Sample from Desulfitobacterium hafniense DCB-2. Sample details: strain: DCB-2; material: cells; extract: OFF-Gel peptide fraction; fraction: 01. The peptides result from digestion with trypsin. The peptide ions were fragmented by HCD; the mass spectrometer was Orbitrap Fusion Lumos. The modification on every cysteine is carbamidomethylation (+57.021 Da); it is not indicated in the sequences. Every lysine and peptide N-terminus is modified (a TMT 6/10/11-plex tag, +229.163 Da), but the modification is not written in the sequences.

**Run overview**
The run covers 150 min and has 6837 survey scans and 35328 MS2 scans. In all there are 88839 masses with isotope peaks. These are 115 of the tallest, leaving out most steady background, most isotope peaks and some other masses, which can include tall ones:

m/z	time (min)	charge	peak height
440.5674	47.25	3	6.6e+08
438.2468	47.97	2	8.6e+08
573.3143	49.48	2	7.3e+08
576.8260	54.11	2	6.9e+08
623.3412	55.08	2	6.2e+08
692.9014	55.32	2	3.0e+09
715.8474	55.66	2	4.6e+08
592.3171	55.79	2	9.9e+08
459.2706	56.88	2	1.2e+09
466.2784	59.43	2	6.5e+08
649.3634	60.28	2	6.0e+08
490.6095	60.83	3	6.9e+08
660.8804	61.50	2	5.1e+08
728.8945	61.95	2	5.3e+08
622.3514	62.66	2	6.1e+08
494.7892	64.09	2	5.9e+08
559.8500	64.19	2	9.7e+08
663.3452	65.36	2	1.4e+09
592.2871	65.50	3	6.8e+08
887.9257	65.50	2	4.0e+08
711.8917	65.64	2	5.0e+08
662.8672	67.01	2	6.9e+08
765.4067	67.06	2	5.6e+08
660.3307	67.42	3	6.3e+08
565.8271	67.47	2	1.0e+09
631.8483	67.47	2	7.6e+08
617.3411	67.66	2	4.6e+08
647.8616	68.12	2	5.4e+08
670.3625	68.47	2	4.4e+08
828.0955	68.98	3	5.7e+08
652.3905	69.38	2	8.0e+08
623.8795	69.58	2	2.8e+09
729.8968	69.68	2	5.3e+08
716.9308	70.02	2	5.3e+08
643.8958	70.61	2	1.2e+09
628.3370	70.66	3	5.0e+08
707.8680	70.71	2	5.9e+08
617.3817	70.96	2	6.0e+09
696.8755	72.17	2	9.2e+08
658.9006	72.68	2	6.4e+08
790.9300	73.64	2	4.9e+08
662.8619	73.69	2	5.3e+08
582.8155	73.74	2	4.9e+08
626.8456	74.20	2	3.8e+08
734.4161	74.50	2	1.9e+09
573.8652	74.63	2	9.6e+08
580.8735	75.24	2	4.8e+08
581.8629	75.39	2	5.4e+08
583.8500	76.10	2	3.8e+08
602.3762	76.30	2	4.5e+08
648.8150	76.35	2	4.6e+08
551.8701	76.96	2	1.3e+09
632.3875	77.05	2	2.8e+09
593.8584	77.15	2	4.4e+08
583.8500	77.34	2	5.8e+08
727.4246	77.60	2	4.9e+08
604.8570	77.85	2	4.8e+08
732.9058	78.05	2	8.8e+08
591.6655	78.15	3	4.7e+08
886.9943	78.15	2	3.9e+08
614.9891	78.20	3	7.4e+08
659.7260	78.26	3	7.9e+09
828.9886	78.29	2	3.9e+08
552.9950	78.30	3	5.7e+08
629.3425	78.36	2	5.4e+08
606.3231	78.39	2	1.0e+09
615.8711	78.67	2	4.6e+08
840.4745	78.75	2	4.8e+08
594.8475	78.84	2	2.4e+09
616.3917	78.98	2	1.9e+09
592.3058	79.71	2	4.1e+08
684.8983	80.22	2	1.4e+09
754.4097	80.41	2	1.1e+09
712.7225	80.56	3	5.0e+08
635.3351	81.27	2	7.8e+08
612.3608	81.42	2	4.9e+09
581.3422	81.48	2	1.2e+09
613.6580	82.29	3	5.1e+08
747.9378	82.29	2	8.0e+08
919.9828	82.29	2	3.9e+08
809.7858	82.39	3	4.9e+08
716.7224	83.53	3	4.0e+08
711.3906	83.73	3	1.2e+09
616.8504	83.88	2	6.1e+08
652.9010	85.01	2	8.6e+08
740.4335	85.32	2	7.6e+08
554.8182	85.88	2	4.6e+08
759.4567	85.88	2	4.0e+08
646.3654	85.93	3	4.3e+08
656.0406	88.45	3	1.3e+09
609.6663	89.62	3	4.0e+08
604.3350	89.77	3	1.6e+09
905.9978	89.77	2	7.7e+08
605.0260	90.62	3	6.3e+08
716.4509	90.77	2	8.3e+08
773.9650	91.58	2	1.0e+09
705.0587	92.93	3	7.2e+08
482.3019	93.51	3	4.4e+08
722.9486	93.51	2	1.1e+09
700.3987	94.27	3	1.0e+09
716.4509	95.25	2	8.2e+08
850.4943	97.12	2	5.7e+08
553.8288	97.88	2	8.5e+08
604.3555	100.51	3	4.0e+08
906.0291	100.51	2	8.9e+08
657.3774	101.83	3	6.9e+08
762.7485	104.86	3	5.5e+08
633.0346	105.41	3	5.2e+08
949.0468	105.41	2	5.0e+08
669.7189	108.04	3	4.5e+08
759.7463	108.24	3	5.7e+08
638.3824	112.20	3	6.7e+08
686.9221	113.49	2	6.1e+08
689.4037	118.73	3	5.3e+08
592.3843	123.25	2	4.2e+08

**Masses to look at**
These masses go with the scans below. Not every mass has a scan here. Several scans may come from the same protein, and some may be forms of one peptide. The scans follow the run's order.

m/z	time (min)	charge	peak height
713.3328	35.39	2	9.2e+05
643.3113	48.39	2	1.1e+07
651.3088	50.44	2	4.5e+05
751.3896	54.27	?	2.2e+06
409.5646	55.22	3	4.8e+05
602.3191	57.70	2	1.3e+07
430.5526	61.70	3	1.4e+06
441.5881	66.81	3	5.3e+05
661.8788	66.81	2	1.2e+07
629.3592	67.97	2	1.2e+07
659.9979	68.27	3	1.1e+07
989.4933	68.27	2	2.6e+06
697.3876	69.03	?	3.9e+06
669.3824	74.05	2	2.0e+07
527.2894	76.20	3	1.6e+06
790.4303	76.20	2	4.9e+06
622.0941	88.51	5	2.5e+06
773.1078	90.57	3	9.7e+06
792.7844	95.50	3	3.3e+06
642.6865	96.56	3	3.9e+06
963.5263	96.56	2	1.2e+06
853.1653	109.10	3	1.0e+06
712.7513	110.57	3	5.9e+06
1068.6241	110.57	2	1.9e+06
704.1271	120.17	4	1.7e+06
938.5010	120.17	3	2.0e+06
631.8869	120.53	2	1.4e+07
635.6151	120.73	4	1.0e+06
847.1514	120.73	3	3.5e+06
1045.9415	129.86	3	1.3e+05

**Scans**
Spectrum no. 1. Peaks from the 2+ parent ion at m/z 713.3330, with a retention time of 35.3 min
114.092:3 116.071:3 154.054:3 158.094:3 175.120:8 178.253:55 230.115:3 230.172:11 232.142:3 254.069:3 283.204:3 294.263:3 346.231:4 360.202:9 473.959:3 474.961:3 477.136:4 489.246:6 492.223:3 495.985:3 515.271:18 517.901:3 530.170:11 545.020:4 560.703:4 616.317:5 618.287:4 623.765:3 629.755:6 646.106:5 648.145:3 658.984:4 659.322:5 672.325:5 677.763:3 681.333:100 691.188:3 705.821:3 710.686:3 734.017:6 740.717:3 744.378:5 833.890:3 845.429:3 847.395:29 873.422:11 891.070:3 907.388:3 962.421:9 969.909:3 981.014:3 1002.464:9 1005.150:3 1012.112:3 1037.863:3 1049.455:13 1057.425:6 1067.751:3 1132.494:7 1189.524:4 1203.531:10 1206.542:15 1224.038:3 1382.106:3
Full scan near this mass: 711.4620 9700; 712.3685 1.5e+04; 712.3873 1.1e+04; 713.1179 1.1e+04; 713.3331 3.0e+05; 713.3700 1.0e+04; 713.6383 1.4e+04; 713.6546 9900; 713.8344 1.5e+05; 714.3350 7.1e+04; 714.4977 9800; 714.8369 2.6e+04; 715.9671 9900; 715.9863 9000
ID: M[Oxidation]SDTQEEQGR
How sure: secure
Source protein: Uncharacterized protein (Dhaf_4444, B8FVP7)
Peak annotations: y1-NH3+ 158.094; y1+ 175.120; tag ion 230.172; y2+ 232.142; y3+ 360.202; y4+ 489.246; b3-CH4SO+ 515.271; b4-CH4SO+ 616.317; y5+ 618.287; prec-CH4SO++ 681.333; b5-CH4SO+ 744.378; y7+ 847.395; b6-CH4SO+ 873.422; y8+ 962.421; b7-CH4SO+ 1002.464; y9+ 1049.455

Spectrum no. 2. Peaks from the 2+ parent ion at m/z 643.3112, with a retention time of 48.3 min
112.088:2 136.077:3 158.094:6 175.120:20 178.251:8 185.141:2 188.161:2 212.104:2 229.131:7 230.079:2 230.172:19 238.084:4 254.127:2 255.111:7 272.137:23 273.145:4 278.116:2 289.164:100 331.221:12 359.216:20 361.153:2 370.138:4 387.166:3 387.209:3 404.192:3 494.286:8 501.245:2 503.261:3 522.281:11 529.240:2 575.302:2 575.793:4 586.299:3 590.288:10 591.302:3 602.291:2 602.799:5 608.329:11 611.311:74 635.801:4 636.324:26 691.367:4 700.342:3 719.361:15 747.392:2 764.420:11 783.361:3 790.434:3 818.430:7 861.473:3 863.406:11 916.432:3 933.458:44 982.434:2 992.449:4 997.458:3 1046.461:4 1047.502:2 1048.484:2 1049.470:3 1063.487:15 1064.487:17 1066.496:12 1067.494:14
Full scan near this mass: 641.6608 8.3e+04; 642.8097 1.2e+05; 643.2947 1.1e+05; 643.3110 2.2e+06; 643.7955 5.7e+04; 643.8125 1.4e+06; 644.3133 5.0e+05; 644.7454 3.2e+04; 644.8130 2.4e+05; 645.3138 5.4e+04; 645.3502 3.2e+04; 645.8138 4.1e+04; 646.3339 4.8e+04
ID: EYNM[Oxidation]VDNR
How sure: secure
Source protein: Metal dependent phosphohydrolase (Dhaf_3058, B8G020)
Peak annotations: immonium R-NH3 112.088; immonium Y 136.077; y1-NH3+ 158.094; y1+ 175.120; internal-DN 230.079; tag ion 230.172; y2-NH3+ 272.137; internal-YN 278.116; y2+ 289.164; a1+ 331.221; b1+ 359.216; y3-NH3+ 387.166; y3+ 404.192; a2+ 494.286; y4+ 503.261; b2+ 522.281; y5-CH4SO+ 586.299; a3+ 608.329; prec-CH4SO++ 611.311; b3+ 636.324; y6-CH4SO+ 700.342; b4-CH4SO+ 719.361; b4+ 783.361; b5-CH4SO+ 818.430; y7-CH4SO+ 863.406; b6-CH4SO+ 933.458; b6+ 997.458; b7-CH4SO+ 1047.502

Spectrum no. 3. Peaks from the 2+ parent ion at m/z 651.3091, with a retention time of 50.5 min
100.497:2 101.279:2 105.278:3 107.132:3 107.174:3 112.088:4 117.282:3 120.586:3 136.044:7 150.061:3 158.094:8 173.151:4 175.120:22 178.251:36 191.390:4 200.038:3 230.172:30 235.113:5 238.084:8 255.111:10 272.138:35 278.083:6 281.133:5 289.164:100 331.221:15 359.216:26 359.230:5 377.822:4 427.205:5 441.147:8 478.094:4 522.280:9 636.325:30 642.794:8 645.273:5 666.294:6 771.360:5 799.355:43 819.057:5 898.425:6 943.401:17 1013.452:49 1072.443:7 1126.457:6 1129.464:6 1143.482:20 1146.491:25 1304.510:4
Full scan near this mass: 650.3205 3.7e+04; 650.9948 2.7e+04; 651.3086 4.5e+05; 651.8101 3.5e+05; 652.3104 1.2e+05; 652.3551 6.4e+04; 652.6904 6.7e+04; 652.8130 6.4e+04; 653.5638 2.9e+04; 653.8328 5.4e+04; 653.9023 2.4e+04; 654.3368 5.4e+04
Against scan 2, the neutral mass is about 16.00 Da heavier. The peaks in common include scan 2's b1+, b2+, b3+, y1+ and y2+. Shifted by that mass: scan 2's b4+ to 799.355, b6+ to 1013.452.
ID: EYNM[Dioxidation]VDNR
How sure: probable
Source protein: Metal dependent phosphohydrolase (Dhaf_3058, B8G020)
Peak annotations: immonium R-NH3 112.088; y1-NH3+ 158.094; y1+ 175.120; tag ion 230.172; y2-NH3+ 272.138; internal-NM[Dioxidation] 278.083; y2+ 289.164; a1+ 331.221; b1+ 359.216; internal-YNM[Dioxidation] 441.147; b2+ 522.280; b3+ 636.325; prec-NH3++ 642.794; y5+ 666.294; a4+ 771.360; b4+ 799.355; b5+ 898.425; y7+ 943.401; b6+ 1013.452

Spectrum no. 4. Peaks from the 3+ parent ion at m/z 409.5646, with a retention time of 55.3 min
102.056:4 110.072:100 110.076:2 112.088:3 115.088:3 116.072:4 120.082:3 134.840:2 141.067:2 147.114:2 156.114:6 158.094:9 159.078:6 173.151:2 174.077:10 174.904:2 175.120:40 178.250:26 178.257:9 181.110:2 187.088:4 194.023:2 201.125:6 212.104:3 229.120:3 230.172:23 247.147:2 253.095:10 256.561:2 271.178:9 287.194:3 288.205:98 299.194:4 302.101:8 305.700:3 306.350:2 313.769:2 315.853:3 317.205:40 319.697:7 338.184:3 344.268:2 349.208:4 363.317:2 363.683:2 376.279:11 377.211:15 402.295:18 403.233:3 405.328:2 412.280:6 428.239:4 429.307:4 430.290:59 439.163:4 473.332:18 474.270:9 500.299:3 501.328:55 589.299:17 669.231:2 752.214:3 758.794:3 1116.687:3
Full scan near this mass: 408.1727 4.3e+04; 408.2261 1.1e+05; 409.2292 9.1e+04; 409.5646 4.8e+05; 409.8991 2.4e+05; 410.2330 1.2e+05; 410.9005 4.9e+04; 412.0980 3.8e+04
ID: SLAHDADIR
How sure: secure
Source protein: Uncharacterized protein (Dhaf_4444, B8FVP7)
Peak annotations: immonium H 110.072; immonium R-NH3 112.088; y1-NH3+ 158.094; y1+ 175.120; internal-DI-CO 201.125; internal-DI 229.120; tag ion 230.172; internal-HD 253.095; y2-NH3+ 271.178; y2+ 288.205; internal-DAD 302.101; b1+ 317.205; b4++ 319.697; y6++ 363.683; b5++ 377.211; a2+ 402.295; y3+ 403.233; b2-H2O+ 412.280; b2+ 430.290; internal-HDAD 439.163; a3+ 473.332; y4+ 474.270; b3+ 501.328; y5+ 589.299

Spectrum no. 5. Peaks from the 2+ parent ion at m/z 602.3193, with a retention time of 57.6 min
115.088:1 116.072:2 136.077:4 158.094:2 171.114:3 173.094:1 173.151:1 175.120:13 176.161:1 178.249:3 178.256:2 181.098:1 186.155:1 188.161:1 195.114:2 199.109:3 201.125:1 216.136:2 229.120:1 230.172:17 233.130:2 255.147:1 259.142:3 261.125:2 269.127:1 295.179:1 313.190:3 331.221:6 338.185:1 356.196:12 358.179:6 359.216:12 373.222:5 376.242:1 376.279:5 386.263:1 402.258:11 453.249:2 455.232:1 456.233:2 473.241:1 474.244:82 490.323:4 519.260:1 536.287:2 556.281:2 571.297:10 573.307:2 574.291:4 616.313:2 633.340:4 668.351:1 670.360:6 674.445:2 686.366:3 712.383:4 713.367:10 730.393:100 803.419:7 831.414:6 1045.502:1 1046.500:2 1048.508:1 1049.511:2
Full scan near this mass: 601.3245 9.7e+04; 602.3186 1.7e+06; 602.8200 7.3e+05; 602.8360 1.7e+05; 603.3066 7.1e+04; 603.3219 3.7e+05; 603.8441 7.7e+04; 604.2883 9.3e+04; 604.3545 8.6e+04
ID: EDPPYPTR
How sure: secure
Source protein: Uncharacterized protein (Dhaf_0623, B8FV43)
Peak annotations: immonium Y 136.077; y1-NH3+ 158.094; internal-PT-CO 171.114; y1+ 175.120; internal-PT-H2O 181.098; internal-PP 195.114; internal-PT 199.109; tag ion 230.172; internal-PY-CO 233.130; y2-NH3+ 259.142; internal-PY 261.125; a1+ 331.221; y3-NH3+ 356.196; internal-PPY 358.179; b1+ 359.216; y3+ 373.222; internal-PPYP 455.232; b2-H2O+ 456.233; b2+ 474.244; y4-NH3+ 519.260; y4+ 536.287; internal-PPYPT 556.281; b3+ 571.297; y5-NH3+ 616.313; y5+ 633.340; b4+ 668.351; y6-H2O+ 712.383; y6-NH3+ 713.367; y6+ 730.393; a5+ 803.419; b5+ 831.414

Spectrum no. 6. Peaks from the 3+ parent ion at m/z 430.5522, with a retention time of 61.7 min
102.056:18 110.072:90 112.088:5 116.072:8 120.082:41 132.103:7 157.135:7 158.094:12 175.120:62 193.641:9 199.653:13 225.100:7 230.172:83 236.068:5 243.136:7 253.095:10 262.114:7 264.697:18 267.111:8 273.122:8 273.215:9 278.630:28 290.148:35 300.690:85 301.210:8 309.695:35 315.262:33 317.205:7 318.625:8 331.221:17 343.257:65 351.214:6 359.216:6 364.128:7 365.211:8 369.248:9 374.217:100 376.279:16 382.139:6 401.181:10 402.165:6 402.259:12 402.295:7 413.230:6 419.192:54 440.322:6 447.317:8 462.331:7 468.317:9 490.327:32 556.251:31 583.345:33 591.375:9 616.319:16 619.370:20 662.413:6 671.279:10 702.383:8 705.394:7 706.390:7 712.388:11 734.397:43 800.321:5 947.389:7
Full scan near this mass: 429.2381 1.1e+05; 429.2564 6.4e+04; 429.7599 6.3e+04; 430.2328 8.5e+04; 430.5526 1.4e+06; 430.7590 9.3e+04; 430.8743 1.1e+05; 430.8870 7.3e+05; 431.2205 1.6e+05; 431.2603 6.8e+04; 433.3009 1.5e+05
ID: IFEDHEDR
How sure: secure
Source protein: Transposase IS200-like domain-containing protein (Dhaf_4538, B8FWP1)
Peak annotations: immonium E 102.056; immonium H 110.072; immonium R-NH3 112.088; immonium F 120.082; y1-NH3+ 158.094; y1+ 175.120; internal-DH-CO 225.100; tag ion 230.172; internal-DH 253.095; internal-HE 267.111; y2-NH3+ 273.122; y4++ 278.630; y2+ 290.148; a1+ 315.262; b1+ 343.257; internal-EDH-H2O 364.128; internal-EDH 382.139; y3-H2O+ 401.181; y3-NH3+ 402.165; y3+ 419.192; a2+ 462.331; b2+ 490.327; y4+ 556.251; a3+ 591.375; b3+ 619.370; y5+ 671.279; b4+ 734.397; y6+ 800.321; y7+ 947.389

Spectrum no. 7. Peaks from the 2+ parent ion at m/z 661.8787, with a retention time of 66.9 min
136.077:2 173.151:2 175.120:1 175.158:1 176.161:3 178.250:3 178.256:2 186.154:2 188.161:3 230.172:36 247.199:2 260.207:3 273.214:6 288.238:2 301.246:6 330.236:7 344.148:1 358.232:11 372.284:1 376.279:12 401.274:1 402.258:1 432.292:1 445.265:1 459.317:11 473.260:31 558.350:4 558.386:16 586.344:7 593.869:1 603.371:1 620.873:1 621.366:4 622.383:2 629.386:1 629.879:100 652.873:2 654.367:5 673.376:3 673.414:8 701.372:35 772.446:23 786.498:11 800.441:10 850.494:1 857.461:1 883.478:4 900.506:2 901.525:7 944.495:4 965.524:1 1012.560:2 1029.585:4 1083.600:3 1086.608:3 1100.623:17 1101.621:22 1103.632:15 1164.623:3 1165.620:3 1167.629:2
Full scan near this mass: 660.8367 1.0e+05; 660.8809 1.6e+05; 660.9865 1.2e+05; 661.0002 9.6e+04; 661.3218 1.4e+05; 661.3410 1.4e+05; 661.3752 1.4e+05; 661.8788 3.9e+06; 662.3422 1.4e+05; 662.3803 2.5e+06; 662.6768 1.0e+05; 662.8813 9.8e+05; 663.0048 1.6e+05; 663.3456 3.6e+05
ID: QDIDVM[Oxidation]K
How sure: secure
Source protein: Uncharacterized protein (Dhaf_4444, B8FVP7)
Peak annotations: tag ion 230.172; a1+ 330.236; internal-DID 344.148; b1+ 358.232; y1+ 376.279; a2+ 445.265; y2-CH4SO+ 459.317; b2+ 473.260; a3+ 558.350; y3-CH4SO+ 558.386; b3+ 586.344; y3+ 622.383; prec-CH4SO++ 629.879; prec-H2O++ 652.873; a4+ 673.376; y4-CH4SO+ 673.414; b4+ 701.372; a5+ 772.446; y5-CH4SO+ 786.498; b5+ 800.441; y5+ 850.494; b6-CH4SO+ 883.478; y6-CH4SO+ 901.525; y6+ 965.524

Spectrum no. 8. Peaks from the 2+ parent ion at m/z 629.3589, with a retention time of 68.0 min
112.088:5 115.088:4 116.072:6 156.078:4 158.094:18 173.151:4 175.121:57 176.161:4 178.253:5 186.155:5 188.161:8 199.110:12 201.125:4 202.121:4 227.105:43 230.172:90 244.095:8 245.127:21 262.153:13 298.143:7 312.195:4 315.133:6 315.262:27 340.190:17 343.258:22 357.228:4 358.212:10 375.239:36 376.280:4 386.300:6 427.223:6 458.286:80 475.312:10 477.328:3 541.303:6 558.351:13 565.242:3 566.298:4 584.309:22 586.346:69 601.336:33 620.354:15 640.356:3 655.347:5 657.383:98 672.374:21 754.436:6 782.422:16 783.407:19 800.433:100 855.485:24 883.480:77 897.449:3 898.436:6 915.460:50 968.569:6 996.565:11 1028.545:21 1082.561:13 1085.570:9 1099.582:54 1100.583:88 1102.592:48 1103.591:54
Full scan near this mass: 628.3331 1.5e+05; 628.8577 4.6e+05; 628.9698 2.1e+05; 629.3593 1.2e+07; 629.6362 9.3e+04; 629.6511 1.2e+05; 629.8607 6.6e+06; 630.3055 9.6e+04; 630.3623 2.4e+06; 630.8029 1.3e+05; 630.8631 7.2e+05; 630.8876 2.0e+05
ID: IDQAPEISR
How sure: secure
Source protein: UPF0182 protein Dhaf_2777 (Dhaf_2777, B8FX82)
Peak annotations: immonium R-NH3 112.088; y1-NH3+ 158.094; y1+ 175.121; internal-PE-CO 199.110; internal-IS 201.125; internal-PE 227.105; tag ion 230.172; internal-DQ 244.095; y2-NH3+ 245.127; y2+ 262.153; internal-APE 298.143; internal-DQA 315.133; a1+ 315.262; internal-PEI 340.190; b1+ 343.258; y3-H2O+ 357.228; y3-NH3+ 358.212; y3+ 375.239; internal-PEIS 427.223; b2+ 458.286; a3+ 558.351; y5-NH3+ 584.309; b3+ 586.346; y5+ 601.336; prec-H2O++ 620.354; b4-NH3+ 640.356; y6-NH3+ 655.347; b4+ 657.383; y6+ 672.374; b5+ 754.436; y7-H2O+ 782.422; y7-NH3+ 783.407; y7+ 800.433; a6+ 855.485; b6+ 883.480; y8-H2O+ 897.449; y8-NH3+ 898.436; y8+ 915.460; a7+ 968.569; b7+ 996.565

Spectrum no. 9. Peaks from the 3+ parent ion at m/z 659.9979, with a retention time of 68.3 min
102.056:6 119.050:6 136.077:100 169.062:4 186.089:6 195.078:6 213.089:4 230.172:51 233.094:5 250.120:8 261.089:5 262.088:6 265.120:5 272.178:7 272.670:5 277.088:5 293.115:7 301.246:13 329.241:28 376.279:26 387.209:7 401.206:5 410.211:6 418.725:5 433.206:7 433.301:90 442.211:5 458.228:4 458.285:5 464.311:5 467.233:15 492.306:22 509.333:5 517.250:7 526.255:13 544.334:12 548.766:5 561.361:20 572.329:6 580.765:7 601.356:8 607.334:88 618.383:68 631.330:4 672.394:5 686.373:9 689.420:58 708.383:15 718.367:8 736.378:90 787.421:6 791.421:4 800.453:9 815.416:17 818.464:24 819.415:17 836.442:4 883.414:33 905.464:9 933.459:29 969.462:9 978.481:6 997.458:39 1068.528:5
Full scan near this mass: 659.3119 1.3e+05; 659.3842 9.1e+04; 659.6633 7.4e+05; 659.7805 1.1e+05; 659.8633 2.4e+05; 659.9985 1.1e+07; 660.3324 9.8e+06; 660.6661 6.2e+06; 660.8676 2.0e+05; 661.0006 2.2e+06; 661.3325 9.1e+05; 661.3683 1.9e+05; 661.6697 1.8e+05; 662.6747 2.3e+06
ID: VYDEM[Oxidation]NYEAGQGK
How sure: secure
Source protein: Metal dependent phosphohydrolase (Dhaf_3058, B8G020)
Peak annotations: immonium E 102.056; immonium Y 136.077; internal-GQ 186.089; tag ion 230.172; internal-M[Oxidation]N 262.088; internal-YE-CO 265.120; y3-NH3++ 272.670; internal-EM[Oxidation] 277.088; internal-YE 293.115; a1+ 301.246; b1+ 329.241; y1+ 376.279; y2+ 433.301; a2+ 464.311; b2+ 492.306; y3-NH3+ 544.334; y3+ 561.361; y4-NH3+ 601.356; b3+ 607.334; y4+ 618.383; y5-NH3+ 672.394; y5+ 689.420; a4+ 708.383; b4-H2O+ 718.367; b4+ 736.378; y6-H2O+ 800.453; y6+ 818.464; b5-CH4SO+ 819.415; b5+ 883.414; b6-CH4SO+ 933.459; a6+ 969.462; b6+ 997.458

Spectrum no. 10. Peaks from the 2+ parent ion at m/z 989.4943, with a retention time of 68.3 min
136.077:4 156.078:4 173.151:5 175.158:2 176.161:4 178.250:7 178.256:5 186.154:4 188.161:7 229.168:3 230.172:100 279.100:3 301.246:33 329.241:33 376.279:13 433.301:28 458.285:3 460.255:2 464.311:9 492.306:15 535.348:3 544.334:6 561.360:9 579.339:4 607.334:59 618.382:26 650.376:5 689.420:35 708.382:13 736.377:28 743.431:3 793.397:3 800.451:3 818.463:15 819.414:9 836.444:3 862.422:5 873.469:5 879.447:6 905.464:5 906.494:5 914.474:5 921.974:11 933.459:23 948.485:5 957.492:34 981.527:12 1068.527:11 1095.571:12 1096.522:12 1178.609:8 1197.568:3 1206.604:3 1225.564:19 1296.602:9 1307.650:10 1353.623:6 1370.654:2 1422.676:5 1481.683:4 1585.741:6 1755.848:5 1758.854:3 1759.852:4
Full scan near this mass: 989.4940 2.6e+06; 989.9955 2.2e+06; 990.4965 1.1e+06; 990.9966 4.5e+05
Same neutral mass as scan 9, in a different charge state and at about the same time. Shared peaks include that scan's b3+, b4+, y1+, y2+, y3+, y4+, y5+ and y6+.
ID: VYDEM[Oxidation]NYEAGQGK
How sure: secure
Source protein: Metal dependent phosphohydrolase (Dhaf_3058, B8G020)
Peak annotations: immonium Y 136.077; tag ion 230.172; internal-YD 279.100; a1+ 301.246; b1+ 329.241; y1+ 376.279; y2+ 433.301; a2+ 464.311; b2+ 492.306; y3-NH3+ 544.334; y3+ 561.360; a3+ 579.339; b3+ 607.334; y4+ 618.382; y5+ 689.420; a4+ 708.382; b4+ 736.377; y6-H2O+ 800.451; y6+ 818.463; b5-CH4SO+ 819.414; b6-CH4SO+ 933.459; prec-CH4SO++ 957.492; y7+ 981.527; y8+ 1095.571; b7-CH4SO+ 1096.522; y9-CH4SO+ 1178.609; b8-CH4SO+ 1225.564; b9-CH4SO+ 1296.602; y10-CH4SO+ 1307.650; b10-CH4SO+ 1353.623; y11-CH4SO+ 1422.676; b11-CH4SO+ 1481.683; y12-CH4SO+ 1585.741

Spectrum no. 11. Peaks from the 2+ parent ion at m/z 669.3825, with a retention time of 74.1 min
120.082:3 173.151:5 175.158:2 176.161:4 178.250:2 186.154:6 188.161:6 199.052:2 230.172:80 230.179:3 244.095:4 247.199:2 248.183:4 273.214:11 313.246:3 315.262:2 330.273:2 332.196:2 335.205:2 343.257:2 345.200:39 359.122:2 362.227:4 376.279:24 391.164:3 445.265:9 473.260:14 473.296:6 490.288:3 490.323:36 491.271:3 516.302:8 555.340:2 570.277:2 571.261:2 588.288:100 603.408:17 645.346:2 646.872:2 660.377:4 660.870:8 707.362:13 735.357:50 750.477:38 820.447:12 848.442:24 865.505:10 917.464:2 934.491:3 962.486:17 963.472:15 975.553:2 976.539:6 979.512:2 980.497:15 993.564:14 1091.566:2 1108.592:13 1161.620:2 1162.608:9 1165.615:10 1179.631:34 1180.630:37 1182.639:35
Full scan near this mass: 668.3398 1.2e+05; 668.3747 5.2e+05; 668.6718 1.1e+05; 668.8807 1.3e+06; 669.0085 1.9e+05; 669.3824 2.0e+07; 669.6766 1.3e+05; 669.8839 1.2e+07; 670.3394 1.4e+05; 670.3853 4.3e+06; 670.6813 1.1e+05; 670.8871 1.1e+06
ID: DQDFINK
How sure: secure
Source protein: Uncharacterized protein (Dhaf_0623, B8FV43)
Peak annotations: immonium F 120.082; tag ion 230.172; internal-QD 244.095; b1+ 345.200; y1+ 376.279; internal-QDF 391.164; a2+ 445.265; b2+ 473.260; y2-NH3+ 473.296; y2+ 490.323; b3-H2O+ 570.277; b3-NH3+ 571.261; b3+ 588.288; y3+ 603.408; prec-H2O++ 660.377; prec-NH3++ 660.870; a4+ 707.362; b4+ 735.357; y4+ 750.477; a5+ 820.447; b5+ 848.442; y5+ 865.505; a6+ 934.491; b6+ 962.486; y6-H2O+ 975.553; y6-NH3+ 976.539; y6+ 993.564

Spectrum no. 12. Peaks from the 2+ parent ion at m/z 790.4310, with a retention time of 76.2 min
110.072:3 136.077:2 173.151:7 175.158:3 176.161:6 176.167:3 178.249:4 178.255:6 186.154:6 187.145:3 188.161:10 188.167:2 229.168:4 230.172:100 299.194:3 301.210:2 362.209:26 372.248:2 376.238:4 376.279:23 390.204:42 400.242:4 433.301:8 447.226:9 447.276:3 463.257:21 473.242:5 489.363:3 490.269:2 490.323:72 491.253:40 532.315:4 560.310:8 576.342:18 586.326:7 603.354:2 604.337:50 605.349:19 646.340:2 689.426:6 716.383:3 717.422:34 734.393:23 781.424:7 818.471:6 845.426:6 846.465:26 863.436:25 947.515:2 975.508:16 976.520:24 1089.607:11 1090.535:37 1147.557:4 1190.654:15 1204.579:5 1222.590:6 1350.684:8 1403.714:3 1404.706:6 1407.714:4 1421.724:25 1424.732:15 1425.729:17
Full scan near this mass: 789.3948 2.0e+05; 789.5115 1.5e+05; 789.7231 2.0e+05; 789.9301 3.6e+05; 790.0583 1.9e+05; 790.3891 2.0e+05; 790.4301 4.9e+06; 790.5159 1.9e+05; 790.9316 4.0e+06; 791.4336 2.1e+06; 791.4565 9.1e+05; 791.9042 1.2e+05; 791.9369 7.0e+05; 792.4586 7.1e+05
ID: CTLLEEDGGK
How sure: secure
Source protein: lipoate--protein ligase (Dhaf_2894, B8FYJ4)
Peak annotations: tag ion 230.172; a1+ 362.209; y1+ 376.279; b1+ 390.204; y2+ 433.301; a2+ 463.257; b2-H2O+ 473.242; y3+ 490.323; b2+ 491.253; a3+ 576.342; b3-H2O+ 586.326; b3+ 604.337; y4+ 605.349; a4+ 689.426; y5-H2O+ 716.383; b4+ 717.422; y5+ 734.393; prec-H2O++ 781.424; a5+ 818.471; y6-H2O+ 845.426; b5+ 846.465; y6+ 863.436; a6+ 947.515; b6+ 975.508; y7+ 976.520; y8+ 1089.607; b7+ 1090.535; b8+ 1147.557; y9+ 1190.654; b9+ 1204.579

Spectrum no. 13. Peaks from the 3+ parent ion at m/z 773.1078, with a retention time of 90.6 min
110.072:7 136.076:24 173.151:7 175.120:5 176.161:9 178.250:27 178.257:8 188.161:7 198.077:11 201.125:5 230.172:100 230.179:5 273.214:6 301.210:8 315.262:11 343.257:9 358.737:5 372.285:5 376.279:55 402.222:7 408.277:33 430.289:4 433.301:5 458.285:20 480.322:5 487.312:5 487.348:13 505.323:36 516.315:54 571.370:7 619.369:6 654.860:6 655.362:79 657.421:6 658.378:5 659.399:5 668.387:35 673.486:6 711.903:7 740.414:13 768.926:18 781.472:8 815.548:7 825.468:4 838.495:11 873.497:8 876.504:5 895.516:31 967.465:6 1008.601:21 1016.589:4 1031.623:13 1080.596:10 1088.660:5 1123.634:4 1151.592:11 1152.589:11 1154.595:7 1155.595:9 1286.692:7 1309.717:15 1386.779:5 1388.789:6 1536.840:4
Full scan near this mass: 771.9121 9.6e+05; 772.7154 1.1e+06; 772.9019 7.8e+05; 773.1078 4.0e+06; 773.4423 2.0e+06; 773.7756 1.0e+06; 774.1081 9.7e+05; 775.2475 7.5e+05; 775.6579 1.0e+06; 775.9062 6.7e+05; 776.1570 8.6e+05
ID: IKDTDYDLGGLYEK
How sure: secure
Source protein: lipoate--protein ligase (Dhaf_2894, B8FYJ4)
Peak annotations: immonium Y 136.076; tag ion 230.172; a1+ 315.262; b1+ 343.257; y1+ 376.279; b3++ 408.277; y2-H2O+ 487.312; y2+ 505.323; b5++ 516.315; b7++ 655.362; y3+ 668.387; b8++ 711.903; b9++ 740.414; b10++ 768.926; y4+ 781.472; b3+ 815.548; b11++ 825.468; y5+ 838.495; y6+ 895.516; y7+ 1008.601; b5+ 1031.623; y8+ 1123.634; y9+ 1286.692; b7+ 1309.717; b10+ 1536.840

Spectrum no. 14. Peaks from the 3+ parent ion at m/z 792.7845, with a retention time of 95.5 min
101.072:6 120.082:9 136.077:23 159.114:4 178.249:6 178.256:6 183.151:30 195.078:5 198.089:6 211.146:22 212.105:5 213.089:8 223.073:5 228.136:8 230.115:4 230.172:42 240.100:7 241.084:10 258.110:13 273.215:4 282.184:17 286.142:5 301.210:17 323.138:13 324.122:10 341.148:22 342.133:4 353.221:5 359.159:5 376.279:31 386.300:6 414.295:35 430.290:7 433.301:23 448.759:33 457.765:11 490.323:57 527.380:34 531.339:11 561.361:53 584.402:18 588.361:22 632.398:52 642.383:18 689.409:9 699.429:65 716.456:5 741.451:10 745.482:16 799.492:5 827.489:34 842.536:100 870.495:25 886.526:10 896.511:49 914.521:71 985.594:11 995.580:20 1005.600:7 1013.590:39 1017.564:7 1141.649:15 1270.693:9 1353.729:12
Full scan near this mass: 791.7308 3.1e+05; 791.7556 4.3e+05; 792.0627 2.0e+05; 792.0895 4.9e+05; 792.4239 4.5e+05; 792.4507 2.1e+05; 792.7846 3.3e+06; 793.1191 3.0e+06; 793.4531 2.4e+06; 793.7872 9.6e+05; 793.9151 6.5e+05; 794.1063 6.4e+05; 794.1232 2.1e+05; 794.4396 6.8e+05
ID: AILGDQSVQETYPLAAGGK
How sure: secure
Source protein: Uncharacterized protein (Dhaf_0623, B8FV43)
Peak annotations: immonium Q 101.072; immonium Y 136.077; internal-PL-CO 183.151; internal-PL 211.146; internal-VQ 228.136; internal-QE-CO 230.115; tag ion 230.172; internal-QE-H2O 240.100; internal-QE 258.110; a1+ 273.215; internal-PLA 282.184; internal-LGD 286.142; b1+ 301.210; internal-QET-H2O 341.148; internal-PLAA 353.221; internal-QET 359.159; y1+ 376.279; a2+ 386.300; b2+ 414.295; y2+ 433.301; y3+ 490.323; b3+ 527.380; y4+ 561.361; b4+ 584.402; y5+ 632.398; b5+ 699.429; y6+ 745.482; a6+ 799.492; b6+ 827.489; y7+ 842.536; a7+ 886.526; b7-H2O+ 896.511; b7+ 914.521; a8+ 985.594; b8-H2O+ 995.580; y8+ 1005.600; b8+ 1013.590; b9+ 1141.649; b10+ 1270.693; b11-H2O+ 1353.729

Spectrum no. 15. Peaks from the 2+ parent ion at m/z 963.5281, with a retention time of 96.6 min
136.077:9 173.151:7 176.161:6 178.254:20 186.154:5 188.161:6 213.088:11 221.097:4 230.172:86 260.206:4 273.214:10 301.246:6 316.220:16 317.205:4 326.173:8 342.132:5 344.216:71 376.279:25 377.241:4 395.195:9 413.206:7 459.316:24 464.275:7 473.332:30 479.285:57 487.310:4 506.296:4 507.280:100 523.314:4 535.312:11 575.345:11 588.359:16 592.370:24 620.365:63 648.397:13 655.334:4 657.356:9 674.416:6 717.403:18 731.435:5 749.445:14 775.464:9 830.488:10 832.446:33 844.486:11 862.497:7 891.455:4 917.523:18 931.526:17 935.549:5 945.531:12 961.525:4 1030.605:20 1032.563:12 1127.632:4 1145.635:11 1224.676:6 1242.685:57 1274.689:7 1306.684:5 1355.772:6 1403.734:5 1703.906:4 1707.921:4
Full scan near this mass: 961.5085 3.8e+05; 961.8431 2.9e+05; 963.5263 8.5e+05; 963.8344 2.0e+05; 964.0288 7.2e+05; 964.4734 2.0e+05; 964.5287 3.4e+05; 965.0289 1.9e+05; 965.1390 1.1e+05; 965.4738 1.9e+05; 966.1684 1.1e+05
ID: NYLPDLSIEEM[Oxidation]K
How sure: secure
Source protein: lipoate--protein ligase (Dhaf_2894, B8FYJ4)
Peak annotations: immonium Y 136.077; internal-PD 213.088; tag ion 230.172; a1+ 316.220; internal-LPD 326.173; b1+ 344.216; y1+ 376.279; internal-PDLS 413.206; y2-CH4SO+ 459.316; a2+ 479.285; b2+ 507.280; y2+ 523.314; y3-CH4SO+ 588.359; a3+ 592.370; b3+ 620.365; internal-PDLSIE 655.334; y4-CH4SO+ 717.403; y5-CH4SO+ 830.488; b5+ 832.446; y6-CH4SO+ 917.523; prec-CH4SO++ 931.526; b6+ 945.531; y7-CH4SO+ 1030.605; b7+ 1032.563; b8-H2O+ 1127.632; y8-CH4SO+ 1145.635; y9-CH4SO+ 1242.685; b9+ 1274.689; y9+ 1306.684; y10-CH4SO+ 1355.772; b10+ 1403.734

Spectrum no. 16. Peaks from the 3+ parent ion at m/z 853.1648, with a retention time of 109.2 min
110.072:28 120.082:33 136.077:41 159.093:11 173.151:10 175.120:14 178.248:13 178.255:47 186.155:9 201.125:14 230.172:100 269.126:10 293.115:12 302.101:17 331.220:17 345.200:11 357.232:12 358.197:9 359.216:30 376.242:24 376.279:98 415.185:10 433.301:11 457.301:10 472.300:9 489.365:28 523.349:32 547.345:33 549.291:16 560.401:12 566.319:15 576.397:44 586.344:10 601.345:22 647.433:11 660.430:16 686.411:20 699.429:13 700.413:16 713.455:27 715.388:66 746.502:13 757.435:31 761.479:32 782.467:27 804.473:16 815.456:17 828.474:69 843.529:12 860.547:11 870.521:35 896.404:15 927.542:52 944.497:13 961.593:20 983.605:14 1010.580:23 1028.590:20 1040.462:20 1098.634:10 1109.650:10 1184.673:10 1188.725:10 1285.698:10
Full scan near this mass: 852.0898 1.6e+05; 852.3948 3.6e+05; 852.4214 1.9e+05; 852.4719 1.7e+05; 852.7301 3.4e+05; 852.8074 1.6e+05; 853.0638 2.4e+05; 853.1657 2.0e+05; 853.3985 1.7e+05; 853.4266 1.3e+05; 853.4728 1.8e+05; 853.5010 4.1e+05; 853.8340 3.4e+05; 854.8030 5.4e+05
ID: DQIELVTVGNAGGLTVTLNGK
How sure: secure
Source protein: Transcriptional regulator, XRE family (Dhaf_3128, B8G090)
Peak annotations: tag ion 230.172; b1+ 345.200; y1+ 376.279; y2+ 433.301; y7-H2O++ 472.300; y3+ 547.345; b3+ 586.344; y4+ 660.430; b4+ 715.388; y5+ 761.479; b5+ 828.474; y6+ 860.547; b6+ 927.542; y7+ 961.593; b7-H2O+ 1010.580; b7+ 1028.590; y20-NH3++ 1098.634; b8-H2O+ 1109.650; b9+ 1184.673; y10+ 1188.725

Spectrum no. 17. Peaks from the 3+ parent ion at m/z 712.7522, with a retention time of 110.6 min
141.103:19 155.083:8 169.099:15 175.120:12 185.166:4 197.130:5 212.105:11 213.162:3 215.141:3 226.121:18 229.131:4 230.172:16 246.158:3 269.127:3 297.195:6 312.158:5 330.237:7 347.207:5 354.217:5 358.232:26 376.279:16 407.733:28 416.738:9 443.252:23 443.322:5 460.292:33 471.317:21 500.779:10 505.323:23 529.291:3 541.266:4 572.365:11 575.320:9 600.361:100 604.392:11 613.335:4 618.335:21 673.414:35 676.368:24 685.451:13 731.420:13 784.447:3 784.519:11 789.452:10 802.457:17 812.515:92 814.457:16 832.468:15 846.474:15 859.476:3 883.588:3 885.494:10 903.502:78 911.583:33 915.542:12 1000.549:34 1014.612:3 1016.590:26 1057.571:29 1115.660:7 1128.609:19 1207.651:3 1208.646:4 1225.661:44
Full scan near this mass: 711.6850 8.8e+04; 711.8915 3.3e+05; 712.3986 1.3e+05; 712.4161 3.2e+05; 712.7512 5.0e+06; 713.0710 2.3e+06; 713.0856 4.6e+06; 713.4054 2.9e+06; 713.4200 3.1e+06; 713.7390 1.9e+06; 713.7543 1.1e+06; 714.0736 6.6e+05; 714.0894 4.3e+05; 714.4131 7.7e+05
ID: QIELVVPAGPGGLTDLTAR
How sure: secure
Source protein: Uncharacterized protein (Dhaf_0623, B8FV43)
Peak annotations: internal-PA-CO 141.103; internal-GP 155.083; internal-PA 169.099; y1+ 175.120; internal-LV-CO 185.166; internal-VP 197.130; internal-GPG 212.105; internal-LV 213.162; internal-LT 215.141; internal-PAG 226.121; y2-NH3+ 229.131; tag ion 230.172; y2+ 246.158; internal-GPGG 269.127; a1+ 330.237; y3+ 347.207; b1+ 358.232; y9-H2O++ 443.252; a2+ 443.322; y4+ 460.292; b2+ 471.317; y10++ 500.779; y11++ 529.291; internal-PGGLTD 541.266; a3+ 572.365; y5+ 575.320; b3+ 600.361; y13++ 613.335; y6+ 676.368; a5+ 784.519; y7+ 789.452; b5+ 812.515; y8+ 846.474; a6+ 883.588; y9-H2O+ 885.494; y9+ 903.502; b6+ 911.583; y10+ 1000.549; y11+ 1057.571; y12+ 1128.609; y13-H2O+ 1207.651; y13-NH3+ 1208.646; y13+ 1225.661

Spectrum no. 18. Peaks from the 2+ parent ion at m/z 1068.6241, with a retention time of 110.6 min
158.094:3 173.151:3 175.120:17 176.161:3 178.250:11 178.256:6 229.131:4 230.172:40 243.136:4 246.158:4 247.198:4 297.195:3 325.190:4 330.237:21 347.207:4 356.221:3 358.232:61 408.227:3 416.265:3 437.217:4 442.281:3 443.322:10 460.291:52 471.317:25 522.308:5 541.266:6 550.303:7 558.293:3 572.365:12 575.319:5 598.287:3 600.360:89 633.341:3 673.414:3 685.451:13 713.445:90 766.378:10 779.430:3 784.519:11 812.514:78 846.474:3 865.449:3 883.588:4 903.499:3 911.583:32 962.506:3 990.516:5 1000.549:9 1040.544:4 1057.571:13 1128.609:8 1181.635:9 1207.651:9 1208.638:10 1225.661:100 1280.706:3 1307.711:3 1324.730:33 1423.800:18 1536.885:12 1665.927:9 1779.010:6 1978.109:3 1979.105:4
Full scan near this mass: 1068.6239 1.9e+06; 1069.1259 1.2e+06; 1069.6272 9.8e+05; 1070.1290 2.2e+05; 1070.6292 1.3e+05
Same neutral mass as scan 17, in a different charge state and at about the same time. The peaks in common include that scan's y4+, y5+, y8+, y9+, y10+, y11+, y12+ and y13+.
ID: QIELVVPAGPGGLTDLTAR
How sure: secure
Source protein: Uncharacterized protein (Dhaf_0623, B8FV43)
Peak annotations: y1-NH3+ 158.094; y1+ 175.120; y2-NH3+ 229.131; tag ion 230.172; internal-IE 243.136; y2+ 246.158; internal-VPAG 325.190; a1+ 330.237; y3+ 347.207; internal-IEL 356.221; b1+ 358.232; internal-PAGPGG 437.217; y4-H2O+ 442.281; a2+ 443.322; y4+ 460.291; b2+ 471.317; internal-PGGLTD 541.266; y5-NH3+ 558.293; a3+ 572.365; y5+ 575.319; b3+ 600.360; a4+ 685.451; b4+ 713.445; a5+ 784.519; b5+ 812.514; y8+ 846.474; a6+ 883.588; y9+ 903.499; b6+ 911.583; y10+ 1000.549; y11-NH3+ 1040.544; y11+ 1057.571; y12+ 1128.609; y13-H2O+ 1207.651; y13-NH3+ 1208.638; y13+ 1225.661; y14-NH3+ 1307.711; y14+ 1324.730; y15+ 1423.800; y16+ 1536.885; y17+ 1665.927; y18+ 1779.010

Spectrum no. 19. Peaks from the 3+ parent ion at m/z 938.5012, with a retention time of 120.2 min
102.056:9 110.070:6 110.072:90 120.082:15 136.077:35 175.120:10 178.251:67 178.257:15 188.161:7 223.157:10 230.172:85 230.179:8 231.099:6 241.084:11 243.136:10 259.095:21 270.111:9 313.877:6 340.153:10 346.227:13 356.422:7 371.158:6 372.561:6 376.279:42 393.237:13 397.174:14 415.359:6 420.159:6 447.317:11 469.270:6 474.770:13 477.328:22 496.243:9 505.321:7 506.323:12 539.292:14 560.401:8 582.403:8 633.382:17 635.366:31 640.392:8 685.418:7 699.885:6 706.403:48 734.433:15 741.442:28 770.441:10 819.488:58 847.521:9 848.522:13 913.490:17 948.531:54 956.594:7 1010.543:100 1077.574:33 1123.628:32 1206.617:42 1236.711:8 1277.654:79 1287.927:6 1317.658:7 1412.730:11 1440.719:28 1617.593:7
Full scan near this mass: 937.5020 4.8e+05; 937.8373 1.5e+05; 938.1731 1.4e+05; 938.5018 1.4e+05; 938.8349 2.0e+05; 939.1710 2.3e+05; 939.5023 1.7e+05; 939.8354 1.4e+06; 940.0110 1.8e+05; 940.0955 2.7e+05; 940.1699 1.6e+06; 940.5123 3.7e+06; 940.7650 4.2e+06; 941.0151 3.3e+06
ID: YLEALEEEAYHILPGDTYTK
How sure: secure
Source protein: Transcriptional regulator, XRE family (Dhaf_3128, B8G090)
Peak annotations: immonium E 102.056; immonium H 110.072; immonium Y 136.077; tag ion 230.172; internal-EE-CO 231.099; internal-EE-H2O 241.084; internal-LE 243.136; internal-EE 259.095; internal-PGD 270.111; internal-PGDT 371.158; y1+ 376.279; b1+ 393.237; y2+ 477.328; b2+ 506.323; b3+ 635.366; y3+ 640.392; b4+ 706.403; y4+ 741.442; b5+ 819.488; y6+ 913.490; b6+ 948.531; y7+ 1010.543; b7+ 1077.574; y8+ 1123.628; b8+ 1206.617; y9+ 1236.711; b9+ 1277.654; a10+ 1412.730; b10+ 1440.719

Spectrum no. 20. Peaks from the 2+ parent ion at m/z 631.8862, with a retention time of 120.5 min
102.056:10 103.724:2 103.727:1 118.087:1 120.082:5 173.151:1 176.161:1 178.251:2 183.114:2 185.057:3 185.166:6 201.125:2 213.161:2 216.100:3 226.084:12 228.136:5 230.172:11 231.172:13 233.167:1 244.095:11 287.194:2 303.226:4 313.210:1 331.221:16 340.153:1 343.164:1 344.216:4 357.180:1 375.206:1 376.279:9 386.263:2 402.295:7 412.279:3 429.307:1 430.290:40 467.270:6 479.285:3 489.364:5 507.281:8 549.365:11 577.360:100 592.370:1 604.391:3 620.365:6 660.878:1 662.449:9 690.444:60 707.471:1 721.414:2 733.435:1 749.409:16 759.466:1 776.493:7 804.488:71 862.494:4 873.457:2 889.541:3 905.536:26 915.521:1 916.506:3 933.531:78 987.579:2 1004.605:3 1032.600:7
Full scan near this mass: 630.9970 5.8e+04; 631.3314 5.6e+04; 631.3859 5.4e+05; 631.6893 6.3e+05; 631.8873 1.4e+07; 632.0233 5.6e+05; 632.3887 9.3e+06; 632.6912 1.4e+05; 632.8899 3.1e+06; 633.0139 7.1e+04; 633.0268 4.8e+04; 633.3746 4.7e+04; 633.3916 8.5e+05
ID: TVFINEVLV
How sure: secure
Source protein: Metal dependent phosphohydrolase (Dhaf_3058, B8G020)
Peak annotations: immonium E 102.056; y1+ 118.087; immonium F 120.082; y2-H2O+ 213.161; internal-NE-CO 216.100; internal-NE-H2O 226.084; internal-IN 228.136; tag ion 230.172; y2+ 231.172; internal-NE 244.095; a1+ 303.226; b1+ 331.221; internal-NEV 343.164; internal-INE 357.180; internal-FIN 375.206; a2+ 402.295; b2-H2O+ 412.279; b2+ 430.290; a3+ 549.365; b3+ 577.360; a4+ 662.449; b4+ 690.444; a5+ 776.493; b5+ 804.488; a6+ 905.536; b6-H2O+ 915.521; b6-NH3+ 916.506; b6+ 933.531; a7+ 1004.605; b7+ 1032.600

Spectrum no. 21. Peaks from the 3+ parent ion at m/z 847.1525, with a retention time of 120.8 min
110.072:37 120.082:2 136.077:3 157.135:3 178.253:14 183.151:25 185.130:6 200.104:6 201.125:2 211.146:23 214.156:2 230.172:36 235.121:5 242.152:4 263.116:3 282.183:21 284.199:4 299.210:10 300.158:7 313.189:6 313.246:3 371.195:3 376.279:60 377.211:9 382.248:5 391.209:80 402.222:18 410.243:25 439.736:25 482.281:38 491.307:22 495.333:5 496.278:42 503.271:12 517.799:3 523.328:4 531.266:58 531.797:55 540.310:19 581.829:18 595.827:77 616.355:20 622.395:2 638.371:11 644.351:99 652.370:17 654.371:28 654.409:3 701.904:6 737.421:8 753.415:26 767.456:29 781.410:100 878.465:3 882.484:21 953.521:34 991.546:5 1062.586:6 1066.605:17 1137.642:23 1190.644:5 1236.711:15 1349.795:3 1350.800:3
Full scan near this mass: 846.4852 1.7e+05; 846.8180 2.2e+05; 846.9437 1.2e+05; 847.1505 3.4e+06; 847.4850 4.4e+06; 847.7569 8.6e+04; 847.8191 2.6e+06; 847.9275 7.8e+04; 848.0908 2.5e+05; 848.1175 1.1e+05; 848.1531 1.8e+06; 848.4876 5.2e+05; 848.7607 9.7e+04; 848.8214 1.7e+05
ID: GDEIHPLAQIVAIADLYDK
How sure: secure
Source protein: Metal dependent phosphohydrolase (Dhaf_3058, B8G020)
Peak annotations: immonium H 110.072; immonium Y 136.077; internal-LA-CO 157.135; internal-PL-CO 183.151; internal-LA 185.130; internal-AQ 200.104; internal-PL 211.146; internal-QI-CO 214.156; tag ion 230.172; internal-HP 235.121; internal-QI 242.152; internal-PLA 282.183; internal-IVA 284.199; internal-IAD 300.158; internal-LAQ 313.189; internal-AIAD 371.195; y1+ 376.279; b5++ 391.209; b2+ 402.222; internal-PLAQ 410.243; b6++ 439.736; y2+ 491.307; b7++ 496.278; a3+ 503.271; internal-PLAQI 523.328; b3+ 531.266; b8++ 531.797; b9++ 595.827; a4+ 616.355; internal-PLAQIV 622.395; b4+ 644.351; b10++ 652.370; y3+ 654.371; b11++ 701.904; b12++ 737.421; a5+ 753.415; y4+ 767.456; b5+ 781.410; b6+ 878.465; y5+ 882.484; y6+ 953.521; b7+ 991.546; b8+ 1062.586; y7+ 1066.605; y8+ 1137.642; b9+ 1190.644; y9+ 1236.711; y10+ 1349.795; y10+ isotope 1350.800

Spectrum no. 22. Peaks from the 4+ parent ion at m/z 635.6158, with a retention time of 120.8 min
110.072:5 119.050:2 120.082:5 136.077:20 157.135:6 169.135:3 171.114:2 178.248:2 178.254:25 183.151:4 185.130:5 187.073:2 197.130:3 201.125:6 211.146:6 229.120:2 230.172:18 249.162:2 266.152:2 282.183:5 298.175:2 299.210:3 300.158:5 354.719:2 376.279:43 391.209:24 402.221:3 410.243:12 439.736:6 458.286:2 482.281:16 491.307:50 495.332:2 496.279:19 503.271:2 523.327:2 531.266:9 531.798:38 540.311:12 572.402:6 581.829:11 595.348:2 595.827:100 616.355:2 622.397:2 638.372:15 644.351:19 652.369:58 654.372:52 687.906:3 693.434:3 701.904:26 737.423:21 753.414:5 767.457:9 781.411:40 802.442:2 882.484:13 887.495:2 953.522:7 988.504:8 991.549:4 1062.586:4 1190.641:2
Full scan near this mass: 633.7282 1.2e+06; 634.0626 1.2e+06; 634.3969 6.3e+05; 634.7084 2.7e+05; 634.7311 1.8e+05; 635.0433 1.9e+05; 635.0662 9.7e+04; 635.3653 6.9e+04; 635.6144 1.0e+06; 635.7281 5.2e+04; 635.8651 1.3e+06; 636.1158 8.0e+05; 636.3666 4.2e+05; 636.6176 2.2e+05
The same neutral mass as scan 21, in a different charge state and at about the same time. Shared peaks include that scan's b11++, b12++, y1+, y2+, y3+, y4+, y5+ and y6+.
ID: GDEIHPLAQIVAIADLYDK
How sure: secure
Source protein: Metal dependent phosphohydrolase (Dhaf_3058, B8G020)
Peak annotations: immonium H 110.072; immonium Y 136.077; internal-LA-CO 157.135; internal-VA 171.114; internal-PL-CO 183.151; internal-LA 185.130; internal-AD 187.073; internal-DL-CO 201.125; internal-PL 211.146; internal-DL 229.120; tag ion 230.172; internal-PLA 282.183; internal-IAD 300.158; y1+ 376.279; b5++ 391.209; b2+ 402.221; internal-PLAQ 410.243; b6++ 439.736; y2+ 491.307; b7++ 496.279; a3+ 503.271; internal-PLAQI 523.327; b3+ 531.266; b8++ 531.798; b9++ 595.827; a4+ 616.355; internal-PLAQIV 622.397; b4+ 644.351; b10++ 652.369; y3+ 654.372; b11++ 701.904; b12++ 737.423; a5+ 753.414; y4+ 767.457; b5+ 781.411; y5+ 882.484; y6+ 953.522; b7+ 991.549; b8+ 1062.586; b9+ 1190.641

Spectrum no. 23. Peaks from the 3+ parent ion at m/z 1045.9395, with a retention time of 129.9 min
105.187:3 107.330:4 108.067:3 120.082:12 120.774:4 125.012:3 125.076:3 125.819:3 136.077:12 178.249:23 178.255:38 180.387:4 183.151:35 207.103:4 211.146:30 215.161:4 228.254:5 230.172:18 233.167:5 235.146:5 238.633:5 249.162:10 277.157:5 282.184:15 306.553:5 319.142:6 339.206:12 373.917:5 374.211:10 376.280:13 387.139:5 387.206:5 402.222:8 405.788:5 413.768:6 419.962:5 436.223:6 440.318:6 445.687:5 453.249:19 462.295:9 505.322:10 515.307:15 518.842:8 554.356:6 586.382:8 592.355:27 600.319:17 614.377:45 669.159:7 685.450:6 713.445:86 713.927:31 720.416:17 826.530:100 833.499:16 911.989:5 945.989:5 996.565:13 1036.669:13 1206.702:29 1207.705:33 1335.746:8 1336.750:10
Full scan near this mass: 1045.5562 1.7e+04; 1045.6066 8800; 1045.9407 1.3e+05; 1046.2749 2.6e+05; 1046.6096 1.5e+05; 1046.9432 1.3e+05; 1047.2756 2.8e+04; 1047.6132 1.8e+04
ID: GDLVVLPLAGNFLYVEPIYLQSEK
How sure: secure
Source protein: UPF0182 protein Dhaf_2777 (Dhaf_2777, B8FX82)
Peak annotations: immonium F 120.082; immonium Y 136.077; internal-LP-CO 183.151; internal-LP 211.146; tag ion 230.172; internal-LY-CO 249.162; internal-LY 277.157; internal-PLA 282.184; internal-GNF 319.142; internal-PLAG 339.206; internal-PIY 374.211; y1+ 376.280; b2+ 402.222; internal-PLAGN 453.249; y2+ 505.322; b3+ 515.307; a4+ 586.382; y3+ 592.355; internal-PLAGNF 600.319; b4+ 614.377; a5+ 685.450; b5+ 713.445; y4+ 720.416; b6+ 826.530; y5+ 833.499; y6+ 996.565; b8+ 1036.669; y8+ 1206.702; y8+ isotope 1207.705; y9+ 1335.746; y9+ isotope 1336.750

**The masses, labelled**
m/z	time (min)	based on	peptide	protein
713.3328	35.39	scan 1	M[Oxidation]SDTQEEQGR	Uncharacterized protein (B8FVP7)
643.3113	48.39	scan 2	EYNM[Oxidation]VDNR	Metal dependent phosphohydrolase (B8G020)
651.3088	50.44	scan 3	EYNM[Dioxidation]VDNR	Metal dependent phosphohydrolase (B8G020)
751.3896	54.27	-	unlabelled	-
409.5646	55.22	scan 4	SLAHDADIR	Uncharacterized protein (B8FVP7)
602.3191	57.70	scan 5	EDPPYPTR	Uncharacterized protein (B8FV43)
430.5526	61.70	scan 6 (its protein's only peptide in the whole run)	IFEDHEDR	Transposase IS200-like domain-containing protein (B8FWP1) (rests on one peptide)
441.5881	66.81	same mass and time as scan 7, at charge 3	QDIDVM[Oxidation]K	Uncharacterized protein (B8FVP7)
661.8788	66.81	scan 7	QDIDVM[Oxidation]K	Uncharacterized protein (B8FVP7)
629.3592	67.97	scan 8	IDQAPEISR	UPF0182 protein Dhaf_2777 (B8FX82)
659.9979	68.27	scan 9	VYDEM[Oxidation]NYEAGQGK	Metal dependent phosphohydrolase (B8G020)
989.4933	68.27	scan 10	VYDEM[Oxidation]NYEAGQGK	Metal dependent phosphohydrolase (B8G020)
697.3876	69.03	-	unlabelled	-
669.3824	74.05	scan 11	DQDFINK	Uncharacterized protein (B8FV43)
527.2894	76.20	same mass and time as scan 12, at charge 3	CTLLEEDGGK	lipoate--protein ligase (B8FYJ4)
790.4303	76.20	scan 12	CTLLEEDGGK	lipoate--protein ligase (B8FYJ4)
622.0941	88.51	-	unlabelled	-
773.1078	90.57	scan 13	IKDTDYDLGGLYEK	lipoate--protein ligase (B8FYJ4)
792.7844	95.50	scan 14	AILGDQSVQETYPLAAGGK	Uncharacterized protein (B8FV43)
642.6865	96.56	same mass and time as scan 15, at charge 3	NYLPDLSIEEM[Oxidation]K	lipoate--protein ligase (B8FYJ4)
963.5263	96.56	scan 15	NYLPDLSIEEM[Oxidation]K	lipoate--protein ligase (B8FYJ4)
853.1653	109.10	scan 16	DQIELVTVGNAGGLTVTLNGK	Transcriptional regulator, XRE family (B8G090)
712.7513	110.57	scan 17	QIELVVPAGPGGLTDLTAR	Uncharacterized protein (B8FV43)
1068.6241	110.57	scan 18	QIELVVPAGPGGLTDLTAR	Uncharacterized protein (B8FV43)
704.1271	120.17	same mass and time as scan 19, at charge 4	YLEALEEEAYHILPGDTYTK	Transcriptional regulator, XRE family (B8G090)
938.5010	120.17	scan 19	YLEALEEEAYHILPGDTYTK	Transcriptional regulator, XRE family (B8G090)
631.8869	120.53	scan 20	TVFINEVLV	Metal dependent phosphohydrolase (B8G020)
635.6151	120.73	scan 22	GDEIHPLAQIVAIADLYDK	Metal dependent phosphohydrolase (B8G020)
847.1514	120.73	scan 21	GDEIHPLAQIVAIADLYDK	Metal dependent phosphohydrolase (B8G020)
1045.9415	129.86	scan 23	GDLVVLPLAGNFLYVEPIYLQSEK	UPF0182 protein Dhaf_2777 (B8FX82)

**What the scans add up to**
- Scans 1, 4 and 7: 3 peptides of Uncharacterized protein (Dhaf_4444, B8FVP7). These scans cover residues 68-74, 87-96 and 105-113 of its 119 residues.
- Scans 2, 3, 9, 10, 20, 21 and 22: 4 peptides of Metal dependent phosphohydrolase (Dhaf_3058, B8G020). These scans cover residues 231-249 and 323-352 of its 352 residues.
- Scans 5, 11, 14, 17 and 18: 4 peptides of Uncharacterized protein (Dhaf_0623, B8FV43). These scans cover residues 37-63, 217-235 and 295-301 of its 339 residues.
- Scans 8 and 23: 2 peptides of UPF0182 protein Dhaf_2777 (Dhaf_2777, B8FX82). These scans cover residues 773-781 and 796-819 of its 960 residues.
- Scans 12, 13 and 15: 3 peptides of lipoate--protein ligase (Dhaf_2894, B8FYJ4). These scans cover residues 61-70, 189-200 and 220-233 of its 334 residues.
- Scans 16 and 19: 2 peptides of Transcriptional regulator, XRE family (Dhaf_3128, B8G090). These scans cover residues 32-51 and 218-238 of its 267 residues.